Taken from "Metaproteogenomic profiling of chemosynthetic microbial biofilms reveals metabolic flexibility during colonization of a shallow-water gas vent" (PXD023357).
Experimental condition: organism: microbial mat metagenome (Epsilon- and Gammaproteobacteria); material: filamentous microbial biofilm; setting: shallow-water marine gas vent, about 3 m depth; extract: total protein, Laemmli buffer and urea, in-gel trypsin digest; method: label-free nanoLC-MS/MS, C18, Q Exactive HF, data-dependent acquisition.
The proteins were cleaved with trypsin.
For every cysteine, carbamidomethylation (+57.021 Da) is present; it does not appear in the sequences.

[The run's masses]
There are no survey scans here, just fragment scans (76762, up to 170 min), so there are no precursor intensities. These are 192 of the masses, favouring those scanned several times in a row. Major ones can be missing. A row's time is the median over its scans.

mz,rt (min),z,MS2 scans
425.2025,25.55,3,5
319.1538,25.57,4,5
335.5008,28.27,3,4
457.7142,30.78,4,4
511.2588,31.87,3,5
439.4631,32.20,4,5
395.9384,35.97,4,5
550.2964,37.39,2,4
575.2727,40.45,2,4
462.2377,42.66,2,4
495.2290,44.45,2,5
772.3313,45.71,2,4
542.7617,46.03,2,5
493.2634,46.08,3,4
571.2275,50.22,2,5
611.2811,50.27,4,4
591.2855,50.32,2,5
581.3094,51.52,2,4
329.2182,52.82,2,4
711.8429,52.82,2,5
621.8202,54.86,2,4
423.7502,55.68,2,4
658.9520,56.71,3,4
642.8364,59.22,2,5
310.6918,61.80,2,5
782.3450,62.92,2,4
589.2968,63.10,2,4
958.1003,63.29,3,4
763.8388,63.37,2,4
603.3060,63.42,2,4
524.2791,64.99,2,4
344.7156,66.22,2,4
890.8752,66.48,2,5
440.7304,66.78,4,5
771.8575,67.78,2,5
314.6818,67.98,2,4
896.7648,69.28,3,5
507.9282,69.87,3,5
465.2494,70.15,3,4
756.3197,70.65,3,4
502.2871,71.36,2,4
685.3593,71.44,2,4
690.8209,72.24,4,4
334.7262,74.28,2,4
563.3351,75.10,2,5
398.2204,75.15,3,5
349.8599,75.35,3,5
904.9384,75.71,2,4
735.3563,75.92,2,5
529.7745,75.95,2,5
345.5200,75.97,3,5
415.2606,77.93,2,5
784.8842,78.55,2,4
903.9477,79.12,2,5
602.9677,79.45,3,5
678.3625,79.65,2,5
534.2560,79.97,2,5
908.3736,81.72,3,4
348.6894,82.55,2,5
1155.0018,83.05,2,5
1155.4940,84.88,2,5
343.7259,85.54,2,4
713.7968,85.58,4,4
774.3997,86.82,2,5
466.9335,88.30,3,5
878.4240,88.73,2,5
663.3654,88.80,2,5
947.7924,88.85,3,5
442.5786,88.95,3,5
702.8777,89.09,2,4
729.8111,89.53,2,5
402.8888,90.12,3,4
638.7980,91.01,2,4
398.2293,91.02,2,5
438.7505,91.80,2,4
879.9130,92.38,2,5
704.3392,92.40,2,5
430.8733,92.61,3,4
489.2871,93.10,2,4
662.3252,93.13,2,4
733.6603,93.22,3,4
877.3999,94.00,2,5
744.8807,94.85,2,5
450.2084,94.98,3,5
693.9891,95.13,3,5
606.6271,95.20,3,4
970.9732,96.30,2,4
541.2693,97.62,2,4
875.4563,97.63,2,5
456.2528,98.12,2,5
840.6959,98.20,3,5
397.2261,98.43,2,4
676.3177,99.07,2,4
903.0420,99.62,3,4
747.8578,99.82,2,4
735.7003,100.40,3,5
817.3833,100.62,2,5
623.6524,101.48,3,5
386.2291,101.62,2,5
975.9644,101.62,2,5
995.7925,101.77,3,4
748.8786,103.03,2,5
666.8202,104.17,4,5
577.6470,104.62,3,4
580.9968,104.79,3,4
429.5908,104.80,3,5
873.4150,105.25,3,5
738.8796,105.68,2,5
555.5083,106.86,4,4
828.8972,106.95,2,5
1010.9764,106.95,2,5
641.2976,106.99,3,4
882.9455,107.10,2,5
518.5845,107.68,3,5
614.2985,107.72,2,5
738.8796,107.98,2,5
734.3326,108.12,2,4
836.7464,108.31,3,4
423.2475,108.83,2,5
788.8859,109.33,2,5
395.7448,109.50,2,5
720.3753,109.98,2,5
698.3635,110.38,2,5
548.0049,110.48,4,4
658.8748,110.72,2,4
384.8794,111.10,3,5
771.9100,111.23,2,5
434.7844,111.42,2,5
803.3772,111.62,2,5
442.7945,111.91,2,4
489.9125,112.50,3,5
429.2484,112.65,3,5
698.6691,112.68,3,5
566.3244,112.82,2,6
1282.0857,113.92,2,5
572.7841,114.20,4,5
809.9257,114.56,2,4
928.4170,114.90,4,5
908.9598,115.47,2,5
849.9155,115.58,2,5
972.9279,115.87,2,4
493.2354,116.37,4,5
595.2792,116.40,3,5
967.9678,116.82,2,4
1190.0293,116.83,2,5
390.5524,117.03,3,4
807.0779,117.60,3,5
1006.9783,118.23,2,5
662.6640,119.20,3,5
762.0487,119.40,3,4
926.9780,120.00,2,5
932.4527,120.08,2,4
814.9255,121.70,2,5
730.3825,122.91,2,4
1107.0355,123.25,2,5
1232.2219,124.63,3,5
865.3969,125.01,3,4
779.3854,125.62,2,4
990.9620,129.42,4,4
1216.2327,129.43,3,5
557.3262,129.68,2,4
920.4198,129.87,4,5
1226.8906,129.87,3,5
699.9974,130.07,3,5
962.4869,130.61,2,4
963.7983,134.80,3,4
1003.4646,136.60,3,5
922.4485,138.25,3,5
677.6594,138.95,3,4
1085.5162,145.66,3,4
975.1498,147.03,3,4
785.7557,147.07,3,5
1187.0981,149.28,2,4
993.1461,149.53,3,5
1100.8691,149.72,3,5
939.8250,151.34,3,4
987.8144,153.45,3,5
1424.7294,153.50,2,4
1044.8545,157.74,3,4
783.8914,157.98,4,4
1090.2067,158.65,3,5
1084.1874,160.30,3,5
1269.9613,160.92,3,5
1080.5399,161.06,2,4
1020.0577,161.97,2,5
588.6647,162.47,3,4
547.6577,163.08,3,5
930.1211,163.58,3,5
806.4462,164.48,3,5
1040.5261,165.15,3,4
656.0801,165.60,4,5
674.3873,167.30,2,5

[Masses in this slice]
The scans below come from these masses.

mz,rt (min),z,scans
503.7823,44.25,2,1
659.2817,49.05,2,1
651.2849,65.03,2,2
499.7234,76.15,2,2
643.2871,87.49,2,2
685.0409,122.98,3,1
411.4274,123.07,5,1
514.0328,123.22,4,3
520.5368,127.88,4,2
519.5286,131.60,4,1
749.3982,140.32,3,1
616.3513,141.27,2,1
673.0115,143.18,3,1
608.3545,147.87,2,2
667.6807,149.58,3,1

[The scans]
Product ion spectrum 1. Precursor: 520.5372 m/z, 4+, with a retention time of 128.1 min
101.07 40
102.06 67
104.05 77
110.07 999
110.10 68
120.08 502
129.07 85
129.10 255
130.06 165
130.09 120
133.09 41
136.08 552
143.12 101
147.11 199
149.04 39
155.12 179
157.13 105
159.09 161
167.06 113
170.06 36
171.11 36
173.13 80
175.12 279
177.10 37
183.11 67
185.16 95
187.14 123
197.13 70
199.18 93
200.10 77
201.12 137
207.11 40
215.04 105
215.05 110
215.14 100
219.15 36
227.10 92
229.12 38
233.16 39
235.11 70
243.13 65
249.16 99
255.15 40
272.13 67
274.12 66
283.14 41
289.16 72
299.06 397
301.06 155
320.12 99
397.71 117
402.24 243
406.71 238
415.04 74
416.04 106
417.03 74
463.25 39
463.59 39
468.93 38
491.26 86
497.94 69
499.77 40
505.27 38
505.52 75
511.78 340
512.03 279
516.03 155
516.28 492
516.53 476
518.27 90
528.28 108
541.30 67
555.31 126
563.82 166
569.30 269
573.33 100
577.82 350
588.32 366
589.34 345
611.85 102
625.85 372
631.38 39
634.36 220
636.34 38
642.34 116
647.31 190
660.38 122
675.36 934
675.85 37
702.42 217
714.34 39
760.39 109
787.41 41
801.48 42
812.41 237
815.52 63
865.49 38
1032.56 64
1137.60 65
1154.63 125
Fragment ions: 175.12 [y1], 289.16 [y2], 402.24 [y3], 588.32 [y4], 675.36 [y5], 812.41 [y6], 406.71 [y6(2+)], 463.25 [y7(2+)], 541.30 [y9(2+)], 675.85 [y12(2+)], 642.34 [y17(3+)], 155.12 [b1], 499.77 [b9(2+)], 528.28 [b10(2+)], 1154.63 [b11], 577.82 [b11(2+)], 634.36 [b12(2+)], 468.93 [b13(3+)], 497.94 [b14(3+)], 272.13 [y2-NH3], 397.71 [y6-H2O(2+)], 491.26 [b9-NH3(2+)], 1137.60 [b11-NH3], 569.30 [b11-NH3(2+)], 625.85 [b12-NH3(2+)], 516.03 [p-H2O(4+)], 516.28 [p-NH3(4+)], 187.14 [internal TL-CO], 197.13 [internal TL-H2O], 215.14 [internal TL], 274.12 [internal SW], 110.07 [imm H], 120.08 [imm F], 159.09 [imm W], 516.53 [p-NH3(4+) 13C]
Best candidate: [Delta:H(2)C(2)]-KGFTLRPGDGVIHSWLNR
Assignment confidence: 30%

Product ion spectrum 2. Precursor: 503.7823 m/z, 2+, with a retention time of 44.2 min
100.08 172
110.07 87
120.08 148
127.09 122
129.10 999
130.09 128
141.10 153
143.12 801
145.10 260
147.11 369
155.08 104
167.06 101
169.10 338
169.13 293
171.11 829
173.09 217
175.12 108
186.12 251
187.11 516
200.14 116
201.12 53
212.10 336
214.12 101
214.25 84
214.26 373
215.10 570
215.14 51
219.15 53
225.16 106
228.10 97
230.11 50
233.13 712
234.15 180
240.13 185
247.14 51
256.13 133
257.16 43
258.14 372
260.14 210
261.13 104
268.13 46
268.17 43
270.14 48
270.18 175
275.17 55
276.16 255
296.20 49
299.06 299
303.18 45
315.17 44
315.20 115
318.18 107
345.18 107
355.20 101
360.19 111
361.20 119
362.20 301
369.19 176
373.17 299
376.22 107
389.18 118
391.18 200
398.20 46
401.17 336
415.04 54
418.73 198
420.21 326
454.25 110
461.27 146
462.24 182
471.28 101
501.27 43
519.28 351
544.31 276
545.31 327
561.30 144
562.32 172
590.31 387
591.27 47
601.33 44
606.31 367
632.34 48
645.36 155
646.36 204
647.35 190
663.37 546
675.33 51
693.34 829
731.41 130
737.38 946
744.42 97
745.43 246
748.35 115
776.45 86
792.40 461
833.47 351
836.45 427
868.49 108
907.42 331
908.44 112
Fragment ions: 147.11 [y1], 276.16 [y2], 391.18 [y3], 519.28 [y4], 260.14 [y4(2+)], 590.31 [y5], 737.38 [y6], 369.19 [y6(2+)], 836.45 [y7], 418.73 [y7(2+)], 454.25 [y8(2+)], 171.11 [b2], 270.18 [b3], 731.41 [b7], 129.10 [y1-H2O], 130.09 [y1-NH3], 258.14 [y2-H2O], 373.17 [y3-H2O], 501.27 [y4-H2O], 143.12 [a2], 315.17 [internal AKD], 318.18 [internal AVF], 462.24 [internal FAKD], 120.08 [imm F]
Best candidate: VAVFAKDEK
Assignment confidence: 99%

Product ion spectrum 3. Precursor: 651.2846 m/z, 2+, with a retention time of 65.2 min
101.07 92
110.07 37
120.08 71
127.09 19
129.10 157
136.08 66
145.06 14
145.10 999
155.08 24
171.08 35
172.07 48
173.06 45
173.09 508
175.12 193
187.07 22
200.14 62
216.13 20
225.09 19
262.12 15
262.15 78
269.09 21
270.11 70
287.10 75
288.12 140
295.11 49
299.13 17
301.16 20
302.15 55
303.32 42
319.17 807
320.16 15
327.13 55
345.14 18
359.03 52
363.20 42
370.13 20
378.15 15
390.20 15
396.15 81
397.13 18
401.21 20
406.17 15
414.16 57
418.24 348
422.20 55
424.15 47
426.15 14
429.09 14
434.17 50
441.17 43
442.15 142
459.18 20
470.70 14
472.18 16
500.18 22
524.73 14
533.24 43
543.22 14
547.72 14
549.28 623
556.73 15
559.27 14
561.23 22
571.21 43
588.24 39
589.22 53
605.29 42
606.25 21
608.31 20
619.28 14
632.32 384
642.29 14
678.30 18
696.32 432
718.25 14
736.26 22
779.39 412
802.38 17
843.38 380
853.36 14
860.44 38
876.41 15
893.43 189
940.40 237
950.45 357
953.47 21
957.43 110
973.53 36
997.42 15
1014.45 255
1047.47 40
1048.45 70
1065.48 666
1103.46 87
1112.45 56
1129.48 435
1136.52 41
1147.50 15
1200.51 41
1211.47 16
Fragment ions: 175.12 [y1], 262.15 [y2], 319.17 [y3], 418.24 [y4], 549.28 [y5], 696.32 [y6], 843.38 [y7], 422.20 [y7(2+)], 957.43 [y8], 1014.45 [y9], 1129.48 [y10], 1200.51 [y11], 173.09 [b2], 288.12 [b3], 345.14 [b4], 459.18 [b5], 606.25 [b6], 301.16 [y3-H2O], 302.15 [y3-NH3], 401.21 [y4-NH3], 632.32 [y6-CH4SO], 678.30 [y6-H2O], 779.39 [y7-CH4SO], 390.20 [y7-CH4SO(2+)], 893.43 [y8-CH4SO], 940.40 [y8-NH3], 470.70 [y8-NH3(2+)], 950.45 [y9-CH4SO], 997.42 [y9-NH3], 1065.48 [y10-CH4SO], 1112.45 [y10-NH3], 556.73 [y10-NH3(2+)], 155.08 [b2-H2O], 270.11 [b3-H2O], 327.13 [b4-H2O], 441.17 [b5-H2O], 442.15 [b5-NH3], 588.24 [b6-H2O], 589.22 [b6-NH3], 736.26 [b7-NH3], 145.10 [a2], 619.28 [p-CH4SO(2+)], 145.06 [internal GS], 172.07 [internal GN], 173.06 [internal DG], 187.07 [internal AD], 262.12 [internal NF], 287.10 [internal DGN], 295.11 [internal FM[Oxidation]], 426.15 [internal FM[Oxidation]M], 434.17 [internal DGNF], 120.08 [imm F]
Best candidate: TADGNFM[Oxidation]MVGSR
Assignment confidence: 99%

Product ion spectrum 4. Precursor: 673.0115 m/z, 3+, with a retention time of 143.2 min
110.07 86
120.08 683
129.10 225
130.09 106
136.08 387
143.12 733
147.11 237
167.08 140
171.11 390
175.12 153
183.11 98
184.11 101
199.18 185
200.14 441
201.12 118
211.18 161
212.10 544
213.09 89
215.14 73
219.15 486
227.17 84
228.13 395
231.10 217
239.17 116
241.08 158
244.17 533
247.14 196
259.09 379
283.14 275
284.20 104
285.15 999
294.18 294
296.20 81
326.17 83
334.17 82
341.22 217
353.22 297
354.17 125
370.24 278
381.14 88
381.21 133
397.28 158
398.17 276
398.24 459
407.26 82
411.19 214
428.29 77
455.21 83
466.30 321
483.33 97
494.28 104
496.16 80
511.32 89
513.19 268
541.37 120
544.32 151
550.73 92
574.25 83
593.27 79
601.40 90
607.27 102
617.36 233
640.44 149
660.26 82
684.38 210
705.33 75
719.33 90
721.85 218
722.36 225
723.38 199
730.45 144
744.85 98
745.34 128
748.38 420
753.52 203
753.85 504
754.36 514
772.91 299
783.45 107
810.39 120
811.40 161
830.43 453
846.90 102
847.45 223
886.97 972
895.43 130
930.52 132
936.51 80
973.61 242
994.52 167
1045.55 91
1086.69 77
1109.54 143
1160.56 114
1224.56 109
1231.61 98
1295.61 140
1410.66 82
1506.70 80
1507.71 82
Fragment ions: 147.11 [y1], 294.18 [y2], 407.26 [y3], 544.32 [y4], 748.38 [y6], 847.45 [y7], 994.52 [y8], 1109.54 [y9], 1224.56 [y10], 1295.61 [y11], 705.33 [y12(2+)], 1506.70 [y13], 753.85 [y13(2+)], 810.39 [y14(2+)], 171.11 [b2], 285.15 [b3], 398.24 [b4], 511.32 [b5], 129.10 [y1-H2O], 130.09 [y1-NH3], 684.38 [y6-CH4SO], 783.45 [y7-CH4SO], 830.43 [y7-NH3], 930.52 [y8-CH4SO], 1045.55 [y9-CH4SO], 1160.56 [y10-CH4SO], 1231.61 [y11-CH4SO], 721.85 [y13-CH4SO(2+)], 744.85 [y13-H2O(2+)], 745.34 [y13-NH3(2+)], 381.21 [b4-NH3], 143.12 [a2], 370.24 [a4], 483.33 [a5], 283.14 [internal PNA], 341.22 [internal LNL], 398.17 [internal PNAD], 455.21 [internal GM[Oxidation]HI], 513.19 [internal PNADD], 660.26 [internal PNADDF], 110.07 [imm H], 120.08 [imm F], 722.36 [y13-CH4SO(2+) 13C], 754.36 [y13(2+) 13C], 1507.71 [y13 13C]
Best candidate: GLNLLPNADDFVGM[Oxidation]HIFK
Assignment confidence: 99%

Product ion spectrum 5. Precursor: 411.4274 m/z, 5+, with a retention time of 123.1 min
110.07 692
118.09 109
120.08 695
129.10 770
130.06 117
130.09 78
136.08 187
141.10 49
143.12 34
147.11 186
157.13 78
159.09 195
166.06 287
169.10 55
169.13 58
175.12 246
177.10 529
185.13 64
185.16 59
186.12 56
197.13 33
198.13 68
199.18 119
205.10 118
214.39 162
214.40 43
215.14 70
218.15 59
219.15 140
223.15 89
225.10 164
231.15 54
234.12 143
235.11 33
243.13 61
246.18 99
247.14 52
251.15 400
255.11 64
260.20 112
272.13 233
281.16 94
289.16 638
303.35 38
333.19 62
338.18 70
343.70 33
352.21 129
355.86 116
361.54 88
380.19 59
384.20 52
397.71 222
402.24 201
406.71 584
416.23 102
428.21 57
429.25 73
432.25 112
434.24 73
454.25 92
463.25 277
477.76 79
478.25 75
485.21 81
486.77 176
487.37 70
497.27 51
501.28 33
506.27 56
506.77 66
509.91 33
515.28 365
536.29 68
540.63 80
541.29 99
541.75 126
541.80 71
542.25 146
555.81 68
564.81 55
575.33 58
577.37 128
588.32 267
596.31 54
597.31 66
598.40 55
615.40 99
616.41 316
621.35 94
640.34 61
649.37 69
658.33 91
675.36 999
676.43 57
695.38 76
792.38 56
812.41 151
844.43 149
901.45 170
Fragment ions: 175.12 [y1], 289.16 [y2], 402.24 [y3], 588.32 [y4], 675.36 [y5], 338.18 [y5(2+)], 812.41 [y6], 406.71 [y6(2+)], 463.25 [y7(2+)], 541.29 [y9(2+)], 540.63 [y14(3+)], 186.12 [b2], 333.19 [b3], 434.24 [b4], 352.21 [b6(2+)], 429.25 [b8(2+)], 486.77 [b9(2+)], 515.28 [b10(2+)], 564.81 [b11(2+)], 621.35 [b12(2+)], 272.13 [y2-NH3], 658.33 [y5-NH3], 397.71 [y6-H2O(2+)], 454.25 [y7-H2O(2+)], 169.10 [b2-NH3], 416.23 [b4-H2O], 343.70 [b6-NH3(2+)], 477.76 [b9-H2O(2+)], 478.25 [b9-NH3(2+)], 506.27 [b10-H2O(2+)], 506.77 [b10-NH3(2+)], 555.81 [b11-H2O(2+)], 177.10 [internal GF-CO], 197.13 [internal TL-H2O], 205.10 [internal GF], 215.14 [internal TL], 223.15 [internal IH-CO], 225.10 [internal HS], 251.15 [internal IH], 110.07 [imm H], 120.08 [imm F], 159.09 [imm W]
Best candidate: KGFTLRPGDGVIHSWLNR
Assignment confidence: 99%

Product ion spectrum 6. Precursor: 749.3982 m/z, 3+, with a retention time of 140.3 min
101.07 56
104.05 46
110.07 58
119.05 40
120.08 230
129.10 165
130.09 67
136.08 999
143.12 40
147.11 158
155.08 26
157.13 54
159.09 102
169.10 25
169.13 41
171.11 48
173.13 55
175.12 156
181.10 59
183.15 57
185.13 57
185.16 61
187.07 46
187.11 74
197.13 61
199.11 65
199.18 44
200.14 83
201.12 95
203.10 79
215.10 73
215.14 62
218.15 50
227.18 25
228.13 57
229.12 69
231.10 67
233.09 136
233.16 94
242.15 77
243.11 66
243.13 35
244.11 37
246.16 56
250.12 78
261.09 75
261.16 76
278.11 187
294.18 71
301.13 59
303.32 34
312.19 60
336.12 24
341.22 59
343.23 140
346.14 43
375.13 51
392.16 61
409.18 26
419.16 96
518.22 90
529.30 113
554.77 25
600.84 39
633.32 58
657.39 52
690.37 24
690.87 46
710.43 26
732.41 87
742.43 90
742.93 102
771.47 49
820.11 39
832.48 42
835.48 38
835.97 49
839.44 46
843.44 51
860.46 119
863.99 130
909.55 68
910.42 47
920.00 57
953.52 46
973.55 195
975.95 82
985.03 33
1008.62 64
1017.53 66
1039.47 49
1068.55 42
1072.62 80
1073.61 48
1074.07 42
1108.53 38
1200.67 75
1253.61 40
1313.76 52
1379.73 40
Fragment ions: 147.11 [y1], 343.23 [y3], 732.41 [y6], 860.46 [y7], 973.55 [y8], 1072.62 [y9], 1200.67 [y10], 600.84 [y10(2+)], 1313.76 [y11], 657.39 [y11(2+)], 742.43 [y13(2+)], 835.48 [y14(2+)], 863.99 [y15(2+)], 985.03 [y17(2+)], 278.11 [b2], 392.16 [b3], 129.10 [y1-H2O], 130.09 [y1-NH3], 843.44 [y7-NH3], 909.55 [y8-CH4SO], 1008.62 [y9-CH4SO], 710.43 [y13-CH4SO(2+)], 261.09 [b2-NH3], 375.13 [b3-NH3], 250.12 [a2], 301.13 [internal GWG], 341.22 [internal LQV], 101.07 [imm Q], 104.05 [imm M], 136.08 [imm Y], 159.09 [imm W], 742.93 [y13(2+) 13C], 835.97 [y14(2+) 13C]
Best candidate: YNNQGWGLLQVLQNM[Oxidation]KPVK
Assignment confidence: 99%

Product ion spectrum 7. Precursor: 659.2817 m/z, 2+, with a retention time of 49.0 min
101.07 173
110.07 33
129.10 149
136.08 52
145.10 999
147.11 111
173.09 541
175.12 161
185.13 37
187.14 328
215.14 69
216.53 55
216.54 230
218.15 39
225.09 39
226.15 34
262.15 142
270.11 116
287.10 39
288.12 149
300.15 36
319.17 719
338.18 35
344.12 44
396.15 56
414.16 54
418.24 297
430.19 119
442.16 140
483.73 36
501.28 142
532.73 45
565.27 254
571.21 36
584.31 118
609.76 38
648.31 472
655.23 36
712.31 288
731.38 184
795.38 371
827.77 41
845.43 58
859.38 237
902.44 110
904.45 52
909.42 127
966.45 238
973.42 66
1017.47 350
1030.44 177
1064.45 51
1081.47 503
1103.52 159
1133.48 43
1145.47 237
Against scan 3, this peptide measures about 15.99 Da heavier. Recurring here: scan 3's b2, b3, y1, y2, y3 and y4. Moved by the same mass, divided by the ion's charge: that scan's y5 to 565.27, y6 to 712.31, y7 to 859.38, y7(2+) to 430.19, y8 to 973.42.
Fragment ions: 175.12 [y1], 262.15 [y2], 319.17 [y3], 418.24 [y4], 565.27 [y5], 712.31 [y6], 859.38 [y7], 430.19 [y7(2+)], 973.42 [y8], 1030.44 [y9], 1145.47 [y10], 173.09 [b2], 288.12 [b3], 501.28 [y5-CH4SO], 648.31 [y6-CH4SO], 795.38 [y7-CH4SO], 909.42 [y8-CH4SO], 966.45 [y9-CH4SO], 1081.47 [y10-CH4SO], 270.11 [b3-H2O], 442.16 [b5-NH3], 145.10 [a2], 287.10 [internal DGN]
Best candidate: TADGNFM[Oxidation]M[Oxidation]VGSR
Assignment confidence: 99%

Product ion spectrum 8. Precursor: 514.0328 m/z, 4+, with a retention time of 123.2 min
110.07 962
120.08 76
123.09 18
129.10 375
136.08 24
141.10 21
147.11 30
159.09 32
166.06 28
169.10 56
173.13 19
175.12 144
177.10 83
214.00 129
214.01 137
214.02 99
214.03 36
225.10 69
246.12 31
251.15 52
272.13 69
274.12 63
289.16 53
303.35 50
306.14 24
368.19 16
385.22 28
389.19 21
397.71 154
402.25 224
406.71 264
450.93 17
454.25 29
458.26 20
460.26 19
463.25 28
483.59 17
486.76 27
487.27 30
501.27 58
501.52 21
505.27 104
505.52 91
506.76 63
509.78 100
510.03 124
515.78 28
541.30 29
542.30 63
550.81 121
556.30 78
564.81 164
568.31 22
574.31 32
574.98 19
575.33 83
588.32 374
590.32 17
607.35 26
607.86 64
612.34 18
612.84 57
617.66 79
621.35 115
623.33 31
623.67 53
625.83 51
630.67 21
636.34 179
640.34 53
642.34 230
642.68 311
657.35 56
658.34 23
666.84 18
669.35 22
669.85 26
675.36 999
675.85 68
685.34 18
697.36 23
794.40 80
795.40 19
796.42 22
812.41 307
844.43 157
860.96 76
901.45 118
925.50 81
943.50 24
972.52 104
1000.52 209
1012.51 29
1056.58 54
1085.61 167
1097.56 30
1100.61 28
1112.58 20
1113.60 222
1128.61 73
Same neutral mass as scan 5, at another charge and at about the same time. Shared peaks include that scan's y2, y3, y4, y5, y6, y6(2+), y7(2+) and y9(2+).
Fragment ions: 175.12 [y1], 289.16 [y2], 402.25 [y3], 588.32 [y4], 675.36 [y5], 812.41 [y6], 406.71 [y6(2+)], 925.50 [y7], 463.25 [y7(2+)], 541.30 [y9(2+)], 675.85 [y12(2+)], 860.96 [y15(2+)], 574.31 [y15(3+)], 623.33 [y16(3+)], 642.34 [y17(3+)], 972.52 [b9], 486.76 [b9(2+)], 1128.61 [b11], 564.81 [b11(2+)], 621.35 [b12(2+)], 460.26 [b13(3+)], 272.13 [y2-NH3], 385.22 [y3-NH3], 657.35 [y5-H2O], 658.34 [y5-NH3], 794.40 [y6-H2O], 397.71 [y6-H2O(2+)], 454.25 [y7-H2O(2+)], 666.84 [y12-H2O(2+)], 169.10 [b2-NH3], 1012.51 [b10-NH3], 506.76 [b10-NH3(2+)], 556.30 [b11-NH3(2+)], 612.84 [b12-NH3(2+)], 1100.61 [a11], 509.78 [p-NH3(4+)], 225.10 [internal HS], 246.12 [internal SW-CO], 251.15 [internal IH], 274.12 [internal SW], 306.14 [internal GFT], 110.07 [imm H], 120.08 [imm F], 159.09 [imm W], 487.27 [b9(2+) 13C], 510.03 [p-NH3(4+) 13C], 623.67 [y16(3+) 13C], 642.68 [y17(3+) 13C]
Best candidate: KGFTLRPGDGVIHSWLNR
Assignment confidence: 99%

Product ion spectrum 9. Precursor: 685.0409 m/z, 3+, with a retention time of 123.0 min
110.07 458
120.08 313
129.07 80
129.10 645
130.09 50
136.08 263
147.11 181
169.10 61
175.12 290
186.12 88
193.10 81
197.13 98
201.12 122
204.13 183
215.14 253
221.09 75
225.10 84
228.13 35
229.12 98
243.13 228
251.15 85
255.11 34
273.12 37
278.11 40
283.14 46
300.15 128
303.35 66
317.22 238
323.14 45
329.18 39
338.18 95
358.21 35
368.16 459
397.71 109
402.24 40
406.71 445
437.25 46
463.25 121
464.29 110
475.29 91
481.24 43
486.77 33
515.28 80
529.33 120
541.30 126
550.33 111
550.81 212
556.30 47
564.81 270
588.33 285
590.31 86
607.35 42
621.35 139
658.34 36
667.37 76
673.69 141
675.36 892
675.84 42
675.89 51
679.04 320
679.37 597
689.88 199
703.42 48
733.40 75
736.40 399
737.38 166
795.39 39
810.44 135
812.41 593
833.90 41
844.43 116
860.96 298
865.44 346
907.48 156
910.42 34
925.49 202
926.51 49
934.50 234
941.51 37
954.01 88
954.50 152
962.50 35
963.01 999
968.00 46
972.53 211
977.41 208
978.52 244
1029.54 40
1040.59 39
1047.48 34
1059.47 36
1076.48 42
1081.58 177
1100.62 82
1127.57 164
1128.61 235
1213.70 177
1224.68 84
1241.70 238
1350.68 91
Same neutral mass as scan 5, in a different charge state and at about the same time. Shared peaks include scan 5's y3, y4, y5, y5(2+), y6, y6(2+), y7(2+) and y9(2+).
Fragment ions: 175.12 [y1], 402.24 [y3], 588.33 [y4], 675.36 [y5], 338.18 [y5(2+)], 812.41 [y6], 406.71 [y6(2+)], 925.49 [y7], 463.25 [y7(2+)], 1081.58 [y9], 541.30 [y9(2+)], 1350.68 [y12], 675.84 [y12(2+)], 810.44 [y14(2+)], 860.96 [y15(2+)], 934.50 [y16(2+)], 963.01 [y17(2+)], 186.12 [b2], 703.42 [b6], 972.53 [b9], 486.77 [b9(2+)], 1029.54 [b10], 515.28 [b10(2+)], 1128.61 [b11], 564.81 [b11(2+)], 1241.70 [b12], 621.35 [b12(2+)], 689.88 [b13(2+)], 733.40 [b14(2+)], 795.39 [y6-NH3], 397.71 [y6-H2O(2+)], 907.48 [y7-H2O], 954.01 [y17-H2O(2+)], 169.10 [b2-NH3], 556.30 [b11-NH3(2+)], 1224.68 [b12-NH3], 1100.62 [a11], 1213.70 [a12], 679.04 [p-H2O(3+)], 679.37 [p-NH3(3+)], 197.13 [internal TL-H2O], 215.14 [internal TL], 225.10 [internal HS], 228.13 [internal LN], 251.15 [internal IH], 437.25 [internal VIHS], 110.07 [imm H], 120.08 [imm F], 954.50 [y17-H2O(2+) 13C]
Best candidate: KGFTLRPGDGVIHSWLNR
Assignment confidence: 99%

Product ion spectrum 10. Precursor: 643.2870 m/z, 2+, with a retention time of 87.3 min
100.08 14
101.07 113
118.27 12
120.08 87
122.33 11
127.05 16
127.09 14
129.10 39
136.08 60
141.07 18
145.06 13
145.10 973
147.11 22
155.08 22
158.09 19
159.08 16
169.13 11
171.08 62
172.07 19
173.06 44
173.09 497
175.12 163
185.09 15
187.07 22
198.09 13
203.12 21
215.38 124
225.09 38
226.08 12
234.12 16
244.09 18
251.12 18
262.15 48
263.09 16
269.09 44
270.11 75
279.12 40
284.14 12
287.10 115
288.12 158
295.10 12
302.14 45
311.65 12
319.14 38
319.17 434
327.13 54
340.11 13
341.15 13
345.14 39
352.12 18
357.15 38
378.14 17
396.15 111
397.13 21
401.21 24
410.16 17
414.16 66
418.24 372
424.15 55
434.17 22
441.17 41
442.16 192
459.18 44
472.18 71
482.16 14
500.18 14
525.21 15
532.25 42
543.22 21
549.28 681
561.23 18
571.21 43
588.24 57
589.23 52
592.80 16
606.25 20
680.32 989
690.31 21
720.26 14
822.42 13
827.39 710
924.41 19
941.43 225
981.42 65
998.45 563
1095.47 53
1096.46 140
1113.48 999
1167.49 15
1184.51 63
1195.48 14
Against scan 3, this peptide measures about 16.00 Da lighter. Shared peaks include that scan's b4, b5, b6, y1, y2, y3, y4 and y5. Moved by the same mass: scan 3's y6 to 680.32, y7 to 827.39, y8 to 941.43, y9 to 998.45, y10 to 1113.48.
Fragment ions: 175.12 [y1], 262.15 [y2], 319.17 [y3], 418.24 [y4], 549.28 [y5], 680.32 [y6], 827.39 [y7], 941.43 [y8], 998.45 [y9], 1113.48 [y10], 1184.51 [y11], 173.09 [b2], 288.12 [b3], 345.14 [b4], 459.18 [b5], 606.25 [b6], 158.09 [y1-NH3], 302.14 [y3-NH3], 401.21 [y4-NH3], 532.25 [y5-NH3], 924.41 [y8-NH3], 981.42 [y9-NH3], 1095.47 [y10-H2O], 1096.46 [y10-NH3], 1167.49 [y11-NH3], 155.08 [b2-H2O], 270.11 [b3-H2O], 327.13 [b4-H2O], 441.17 [b5-H2O], 442.16 [b5-NH3], 588.24 [b6-H2O], 589.23 [b6-NH3], 720.26 [b7-NH3], 145.10 [a2], 127.05 [internal GS-H2O], 145.06 [internal GS], 159.08 [internal AD-CO], 172.07 [internal GN], 173.06 [internal DG], 187.07 [internal AD], 244.09 [internal ADG], 251.12 [internal FM-CO], 263.09 [internal MM], 279.12 [internal FM], 287.10 [internal DGN], 319.14 [internal GNF], 410.16 [internal FMM], 434.17 [internal DGNF], 120.08 [imm F]
Best candidate: TADGNFMMVGSR
Assignment confidence: 99%

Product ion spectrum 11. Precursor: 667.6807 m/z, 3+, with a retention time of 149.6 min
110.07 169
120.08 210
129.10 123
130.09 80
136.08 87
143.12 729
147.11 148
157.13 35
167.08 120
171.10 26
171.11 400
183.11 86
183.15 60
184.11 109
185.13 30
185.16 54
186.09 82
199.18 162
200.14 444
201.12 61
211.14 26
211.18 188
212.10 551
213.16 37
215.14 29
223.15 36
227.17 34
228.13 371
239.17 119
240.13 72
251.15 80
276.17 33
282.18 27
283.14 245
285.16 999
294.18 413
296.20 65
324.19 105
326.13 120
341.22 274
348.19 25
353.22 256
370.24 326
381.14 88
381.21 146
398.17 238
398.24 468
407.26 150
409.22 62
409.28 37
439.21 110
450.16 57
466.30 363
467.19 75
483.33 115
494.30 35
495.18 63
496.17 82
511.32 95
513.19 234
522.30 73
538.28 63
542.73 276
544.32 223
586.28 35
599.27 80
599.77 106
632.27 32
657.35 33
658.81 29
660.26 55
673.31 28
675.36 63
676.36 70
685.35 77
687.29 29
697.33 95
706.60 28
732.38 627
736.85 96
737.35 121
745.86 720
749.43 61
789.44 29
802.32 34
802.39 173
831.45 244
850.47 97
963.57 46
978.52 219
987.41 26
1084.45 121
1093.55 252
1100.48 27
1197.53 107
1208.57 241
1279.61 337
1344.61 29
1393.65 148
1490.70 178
Relative to scan 4, this peptide measures about 15.99 Da lighter. Recurring here: scan 4's b2, b3, b4, b5, y1, y2, y3 and y4. Moved by the same mass: that scan's y6 to 732.38, y7 to 831.45, y8 to 978.52, y9 to 1093.55, y10 to 1208.57.
Fragment ions: 147.11 [y1], 294.18 [y2], 407.26 [y3], 544.32 [y4], 675.36 [y5], 732.38 [y6], 831.45 [y7], 978.52 [y8], 1093.55 [y9], 1208.57 [y10], 1279.61 [y11], 1393.65 [y12], 697.33 [y12(2+)], 1490.70 [y13], 745.86 [y13(2+)], 802.39 [y14(2+)], 171.11 [b2], 285.16 [b3], 398.24 [b4], 511.32 [b5], 129.10 [y1-H2O], 130.09 [y1-NH3], 276.17 [y2-H2O], 736.85 [y13-H2O(2+)], 737.35 [y13-NH3(2+)], 381.21 [b4-NH3], 494.30 [b5-NH3], 143.12 [a2], 370.24 [a4], 483.33 [a5], 183.15 [internal LP-CO], 184.11 [internal PN-CO], 186.09 [internal NA], 199.18 [internal LL-CO], 200.14 [internal LN-CO], 211.14 [internal LP], 212.10 [internal PN], 223.15 [internal HI-CO], 227.17 [internal LL], 228.13 [internal LN], 251.15 [internal HI], 283.14 [internal PNA], 326.13 [internal GMH], 341.22 [internal LNL], 398.17 [internal PNAD], 439.21 [internal GMHI], 513.19 [internal PNADD], 660.26 [internal PNADDF], 110.07 [imm H], 120.08 [imm F]
Best candidate: GLNLLPNADDFVGMHIFK
Assignment confidence: 99%

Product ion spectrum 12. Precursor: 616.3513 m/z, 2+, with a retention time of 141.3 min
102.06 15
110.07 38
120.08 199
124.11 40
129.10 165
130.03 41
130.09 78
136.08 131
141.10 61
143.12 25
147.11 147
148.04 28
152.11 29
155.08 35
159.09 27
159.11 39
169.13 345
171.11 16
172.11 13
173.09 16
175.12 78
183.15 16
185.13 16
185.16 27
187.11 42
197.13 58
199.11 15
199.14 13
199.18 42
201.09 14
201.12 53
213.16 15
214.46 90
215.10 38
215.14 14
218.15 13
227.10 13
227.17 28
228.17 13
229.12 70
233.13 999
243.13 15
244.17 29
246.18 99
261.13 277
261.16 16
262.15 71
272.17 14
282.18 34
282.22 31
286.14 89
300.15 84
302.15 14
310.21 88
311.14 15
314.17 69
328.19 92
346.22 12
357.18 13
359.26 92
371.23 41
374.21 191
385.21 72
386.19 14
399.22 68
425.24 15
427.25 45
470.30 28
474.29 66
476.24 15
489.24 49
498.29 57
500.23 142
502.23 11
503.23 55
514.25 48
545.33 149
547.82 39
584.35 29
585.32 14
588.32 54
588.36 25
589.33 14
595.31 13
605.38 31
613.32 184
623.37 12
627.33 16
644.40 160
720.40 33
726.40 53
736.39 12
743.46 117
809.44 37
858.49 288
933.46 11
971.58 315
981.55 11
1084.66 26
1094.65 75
Fragment ions: none made
Best candidate: unassigned

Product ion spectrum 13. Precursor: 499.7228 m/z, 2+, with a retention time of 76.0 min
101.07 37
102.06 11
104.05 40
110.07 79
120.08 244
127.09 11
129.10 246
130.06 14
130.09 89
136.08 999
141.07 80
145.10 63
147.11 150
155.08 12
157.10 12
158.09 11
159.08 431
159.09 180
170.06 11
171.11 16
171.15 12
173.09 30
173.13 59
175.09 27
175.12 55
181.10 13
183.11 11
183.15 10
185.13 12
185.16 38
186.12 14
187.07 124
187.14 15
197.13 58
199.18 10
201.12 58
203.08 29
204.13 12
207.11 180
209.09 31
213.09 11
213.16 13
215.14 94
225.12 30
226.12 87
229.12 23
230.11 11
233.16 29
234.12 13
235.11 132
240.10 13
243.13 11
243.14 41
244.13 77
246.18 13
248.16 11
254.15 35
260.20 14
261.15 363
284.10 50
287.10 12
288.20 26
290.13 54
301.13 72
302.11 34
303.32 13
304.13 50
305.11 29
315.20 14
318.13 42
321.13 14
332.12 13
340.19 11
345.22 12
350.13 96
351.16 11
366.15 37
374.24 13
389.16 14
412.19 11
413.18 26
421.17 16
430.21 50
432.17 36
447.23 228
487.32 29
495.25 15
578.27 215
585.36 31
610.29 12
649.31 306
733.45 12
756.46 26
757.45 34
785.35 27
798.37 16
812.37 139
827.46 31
Fragment ions: 147.11 [y1], 261.15 [y2], 447.23 [y3], 578.27 [y4], 649.31 [y5], 812.37 [y6], 187.07 [b2], 350.13 [b3], 421.17 [b4], 129.10 [y1-H2O], 130.09 [y1-NH3], 243.14 [y2-H2O], 244.13 [y2-NH3], 430.21 [y3-NH3], 332.12 [b3-H2O], 159.08 [a2], 175.09 [internal AM-CO], 203.08 [internal AM], 207.11 [internal AY-CO], 235.11 [internal AY], 290.13 [internal MW-CO], 301.13 [internal WN], 318.13 [internal MW], 366.15 [internal YAM], 389.16 [internal AMW], 432.17 [internal MWN], 104.05 [imm M], 136.08 [imm Y], 159.09 [imm W]
Best candidate: DAYAMWNK
Assignment confidence: 90%

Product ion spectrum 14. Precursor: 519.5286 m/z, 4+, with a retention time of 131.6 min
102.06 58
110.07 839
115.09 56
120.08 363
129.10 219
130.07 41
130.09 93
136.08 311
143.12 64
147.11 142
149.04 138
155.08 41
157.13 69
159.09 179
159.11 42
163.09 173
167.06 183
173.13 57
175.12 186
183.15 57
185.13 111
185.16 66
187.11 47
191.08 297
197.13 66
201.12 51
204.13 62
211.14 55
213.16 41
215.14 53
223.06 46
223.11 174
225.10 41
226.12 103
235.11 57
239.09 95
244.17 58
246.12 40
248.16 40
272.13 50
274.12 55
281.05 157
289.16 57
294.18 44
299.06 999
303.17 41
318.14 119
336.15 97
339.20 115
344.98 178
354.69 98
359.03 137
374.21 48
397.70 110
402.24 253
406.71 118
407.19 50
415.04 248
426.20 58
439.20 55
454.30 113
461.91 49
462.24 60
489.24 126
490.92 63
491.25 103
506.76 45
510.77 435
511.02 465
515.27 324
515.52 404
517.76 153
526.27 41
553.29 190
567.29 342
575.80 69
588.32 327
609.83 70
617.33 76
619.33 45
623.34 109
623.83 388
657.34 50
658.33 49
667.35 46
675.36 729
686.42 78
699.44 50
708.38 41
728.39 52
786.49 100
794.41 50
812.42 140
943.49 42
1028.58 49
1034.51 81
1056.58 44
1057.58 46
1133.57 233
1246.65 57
Fragment ions: 175.12 [y1], 289.16 [y2], 402.24 [y3], 588.32 [y4], 675.36 [y5], 812.42 [y6], 406.71 [y6(2+)], 526.27 [b10(2+)], 575.80 [b11(2+)], 272.13 [y2-NH3], 658.33 [y5-NH3], 794.41 [y6-H2O], 397.70 [y6-H2O(2+)], 489.24 [b9-NH3(2+)], 1034.51 [b10-NH3], 517.76 [b10-NH3(2+)], 1133.57 [b11-NH3], 567.29 [b11-NH3(2+)], 1246.65 [b12-NH3], 623.34 [b12-H2O(2+)], 623.83 [b12-NH3(2+)], 515.27 [p-NH3(4+)], 407.19 [internal D[Cation:Na]GVI], 110.07 [imm H], 120.08 [imm F], 159.09 [imm W], 515.52 [p-NH3(4+) 13C]
Best candidate: KGFTLRPGDGVIHSWLNR with a sodium ion in place of a proton (+21.982 Da) (unlocalised)
Assignment confidence: 40%

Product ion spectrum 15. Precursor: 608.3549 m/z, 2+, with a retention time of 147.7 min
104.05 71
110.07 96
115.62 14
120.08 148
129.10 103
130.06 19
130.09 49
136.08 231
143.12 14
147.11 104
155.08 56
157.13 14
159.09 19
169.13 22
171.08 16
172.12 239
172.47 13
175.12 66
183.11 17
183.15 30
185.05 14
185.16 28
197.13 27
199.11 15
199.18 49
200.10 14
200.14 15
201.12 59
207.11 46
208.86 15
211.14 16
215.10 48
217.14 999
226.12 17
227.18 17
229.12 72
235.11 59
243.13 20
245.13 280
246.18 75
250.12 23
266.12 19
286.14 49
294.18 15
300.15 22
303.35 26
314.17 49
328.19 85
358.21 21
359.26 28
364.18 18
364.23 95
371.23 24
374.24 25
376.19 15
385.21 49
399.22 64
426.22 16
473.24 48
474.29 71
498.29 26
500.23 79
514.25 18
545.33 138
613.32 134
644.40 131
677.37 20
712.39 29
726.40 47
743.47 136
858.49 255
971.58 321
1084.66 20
Fragment ions: none made
Best candidate: not identified

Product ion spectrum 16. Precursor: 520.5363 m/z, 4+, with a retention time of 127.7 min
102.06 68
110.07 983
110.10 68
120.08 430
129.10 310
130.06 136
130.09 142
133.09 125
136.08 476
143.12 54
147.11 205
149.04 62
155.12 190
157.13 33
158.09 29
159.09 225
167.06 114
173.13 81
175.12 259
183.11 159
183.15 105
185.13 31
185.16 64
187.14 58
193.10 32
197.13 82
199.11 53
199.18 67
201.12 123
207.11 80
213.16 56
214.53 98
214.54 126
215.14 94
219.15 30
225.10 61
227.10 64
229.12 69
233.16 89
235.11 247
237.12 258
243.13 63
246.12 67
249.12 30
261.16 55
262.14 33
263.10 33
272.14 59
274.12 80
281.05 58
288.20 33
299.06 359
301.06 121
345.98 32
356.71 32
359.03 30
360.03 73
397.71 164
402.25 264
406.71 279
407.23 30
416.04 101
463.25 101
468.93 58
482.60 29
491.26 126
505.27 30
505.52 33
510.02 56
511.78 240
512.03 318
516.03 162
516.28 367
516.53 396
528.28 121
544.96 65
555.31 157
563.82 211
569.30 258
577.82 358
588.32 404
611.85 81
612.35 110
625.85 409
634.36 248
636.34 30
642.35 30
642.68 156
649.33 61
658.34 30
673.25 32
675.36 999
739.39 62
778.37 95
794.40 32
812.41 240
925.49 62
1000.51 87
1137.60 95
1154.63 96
Fragment ions: none made
Best candidate: not identified

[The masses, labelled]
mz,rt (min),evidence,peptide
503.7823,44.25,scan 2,VAVFAKDEK
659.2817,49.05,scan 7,TADGNFM[Oxidation]M[Oxidation]VGSR
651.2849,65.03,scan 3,TADGNFM[Oxidation]MVGSR
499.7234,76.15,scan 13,DAYAMWNK
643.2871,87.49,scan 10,TADGNFMMVGSR
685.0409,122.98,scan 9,KGFTLRPGDGVIHSWLNR
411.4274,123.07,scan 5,KGFTLRPGDGVIHSWLNR
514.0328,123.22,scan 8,KGFTLRPGDGVIHSWLNR
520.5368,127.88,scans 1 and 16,[Delta:H(2)C(2)]-KGFTLRPGDGVIHSWLNR (only a guess)
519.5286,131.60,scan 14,"KGFTLRPGDGVIHSWLNR, carrying a sodium ion in place of a proton (+21.982 Da) at an undetermined site (only a guess)"
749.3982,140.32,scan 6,YNNQGWGLLQVLQNM[Oxidation]KPVK
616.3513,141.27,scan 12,not assigned
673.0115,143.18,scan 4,GLNLLPNADDFVGM[Oxidation]HIFK
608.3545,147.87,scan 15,not assigned
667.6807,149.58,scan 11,GLNLLPNADDFVGMHIFK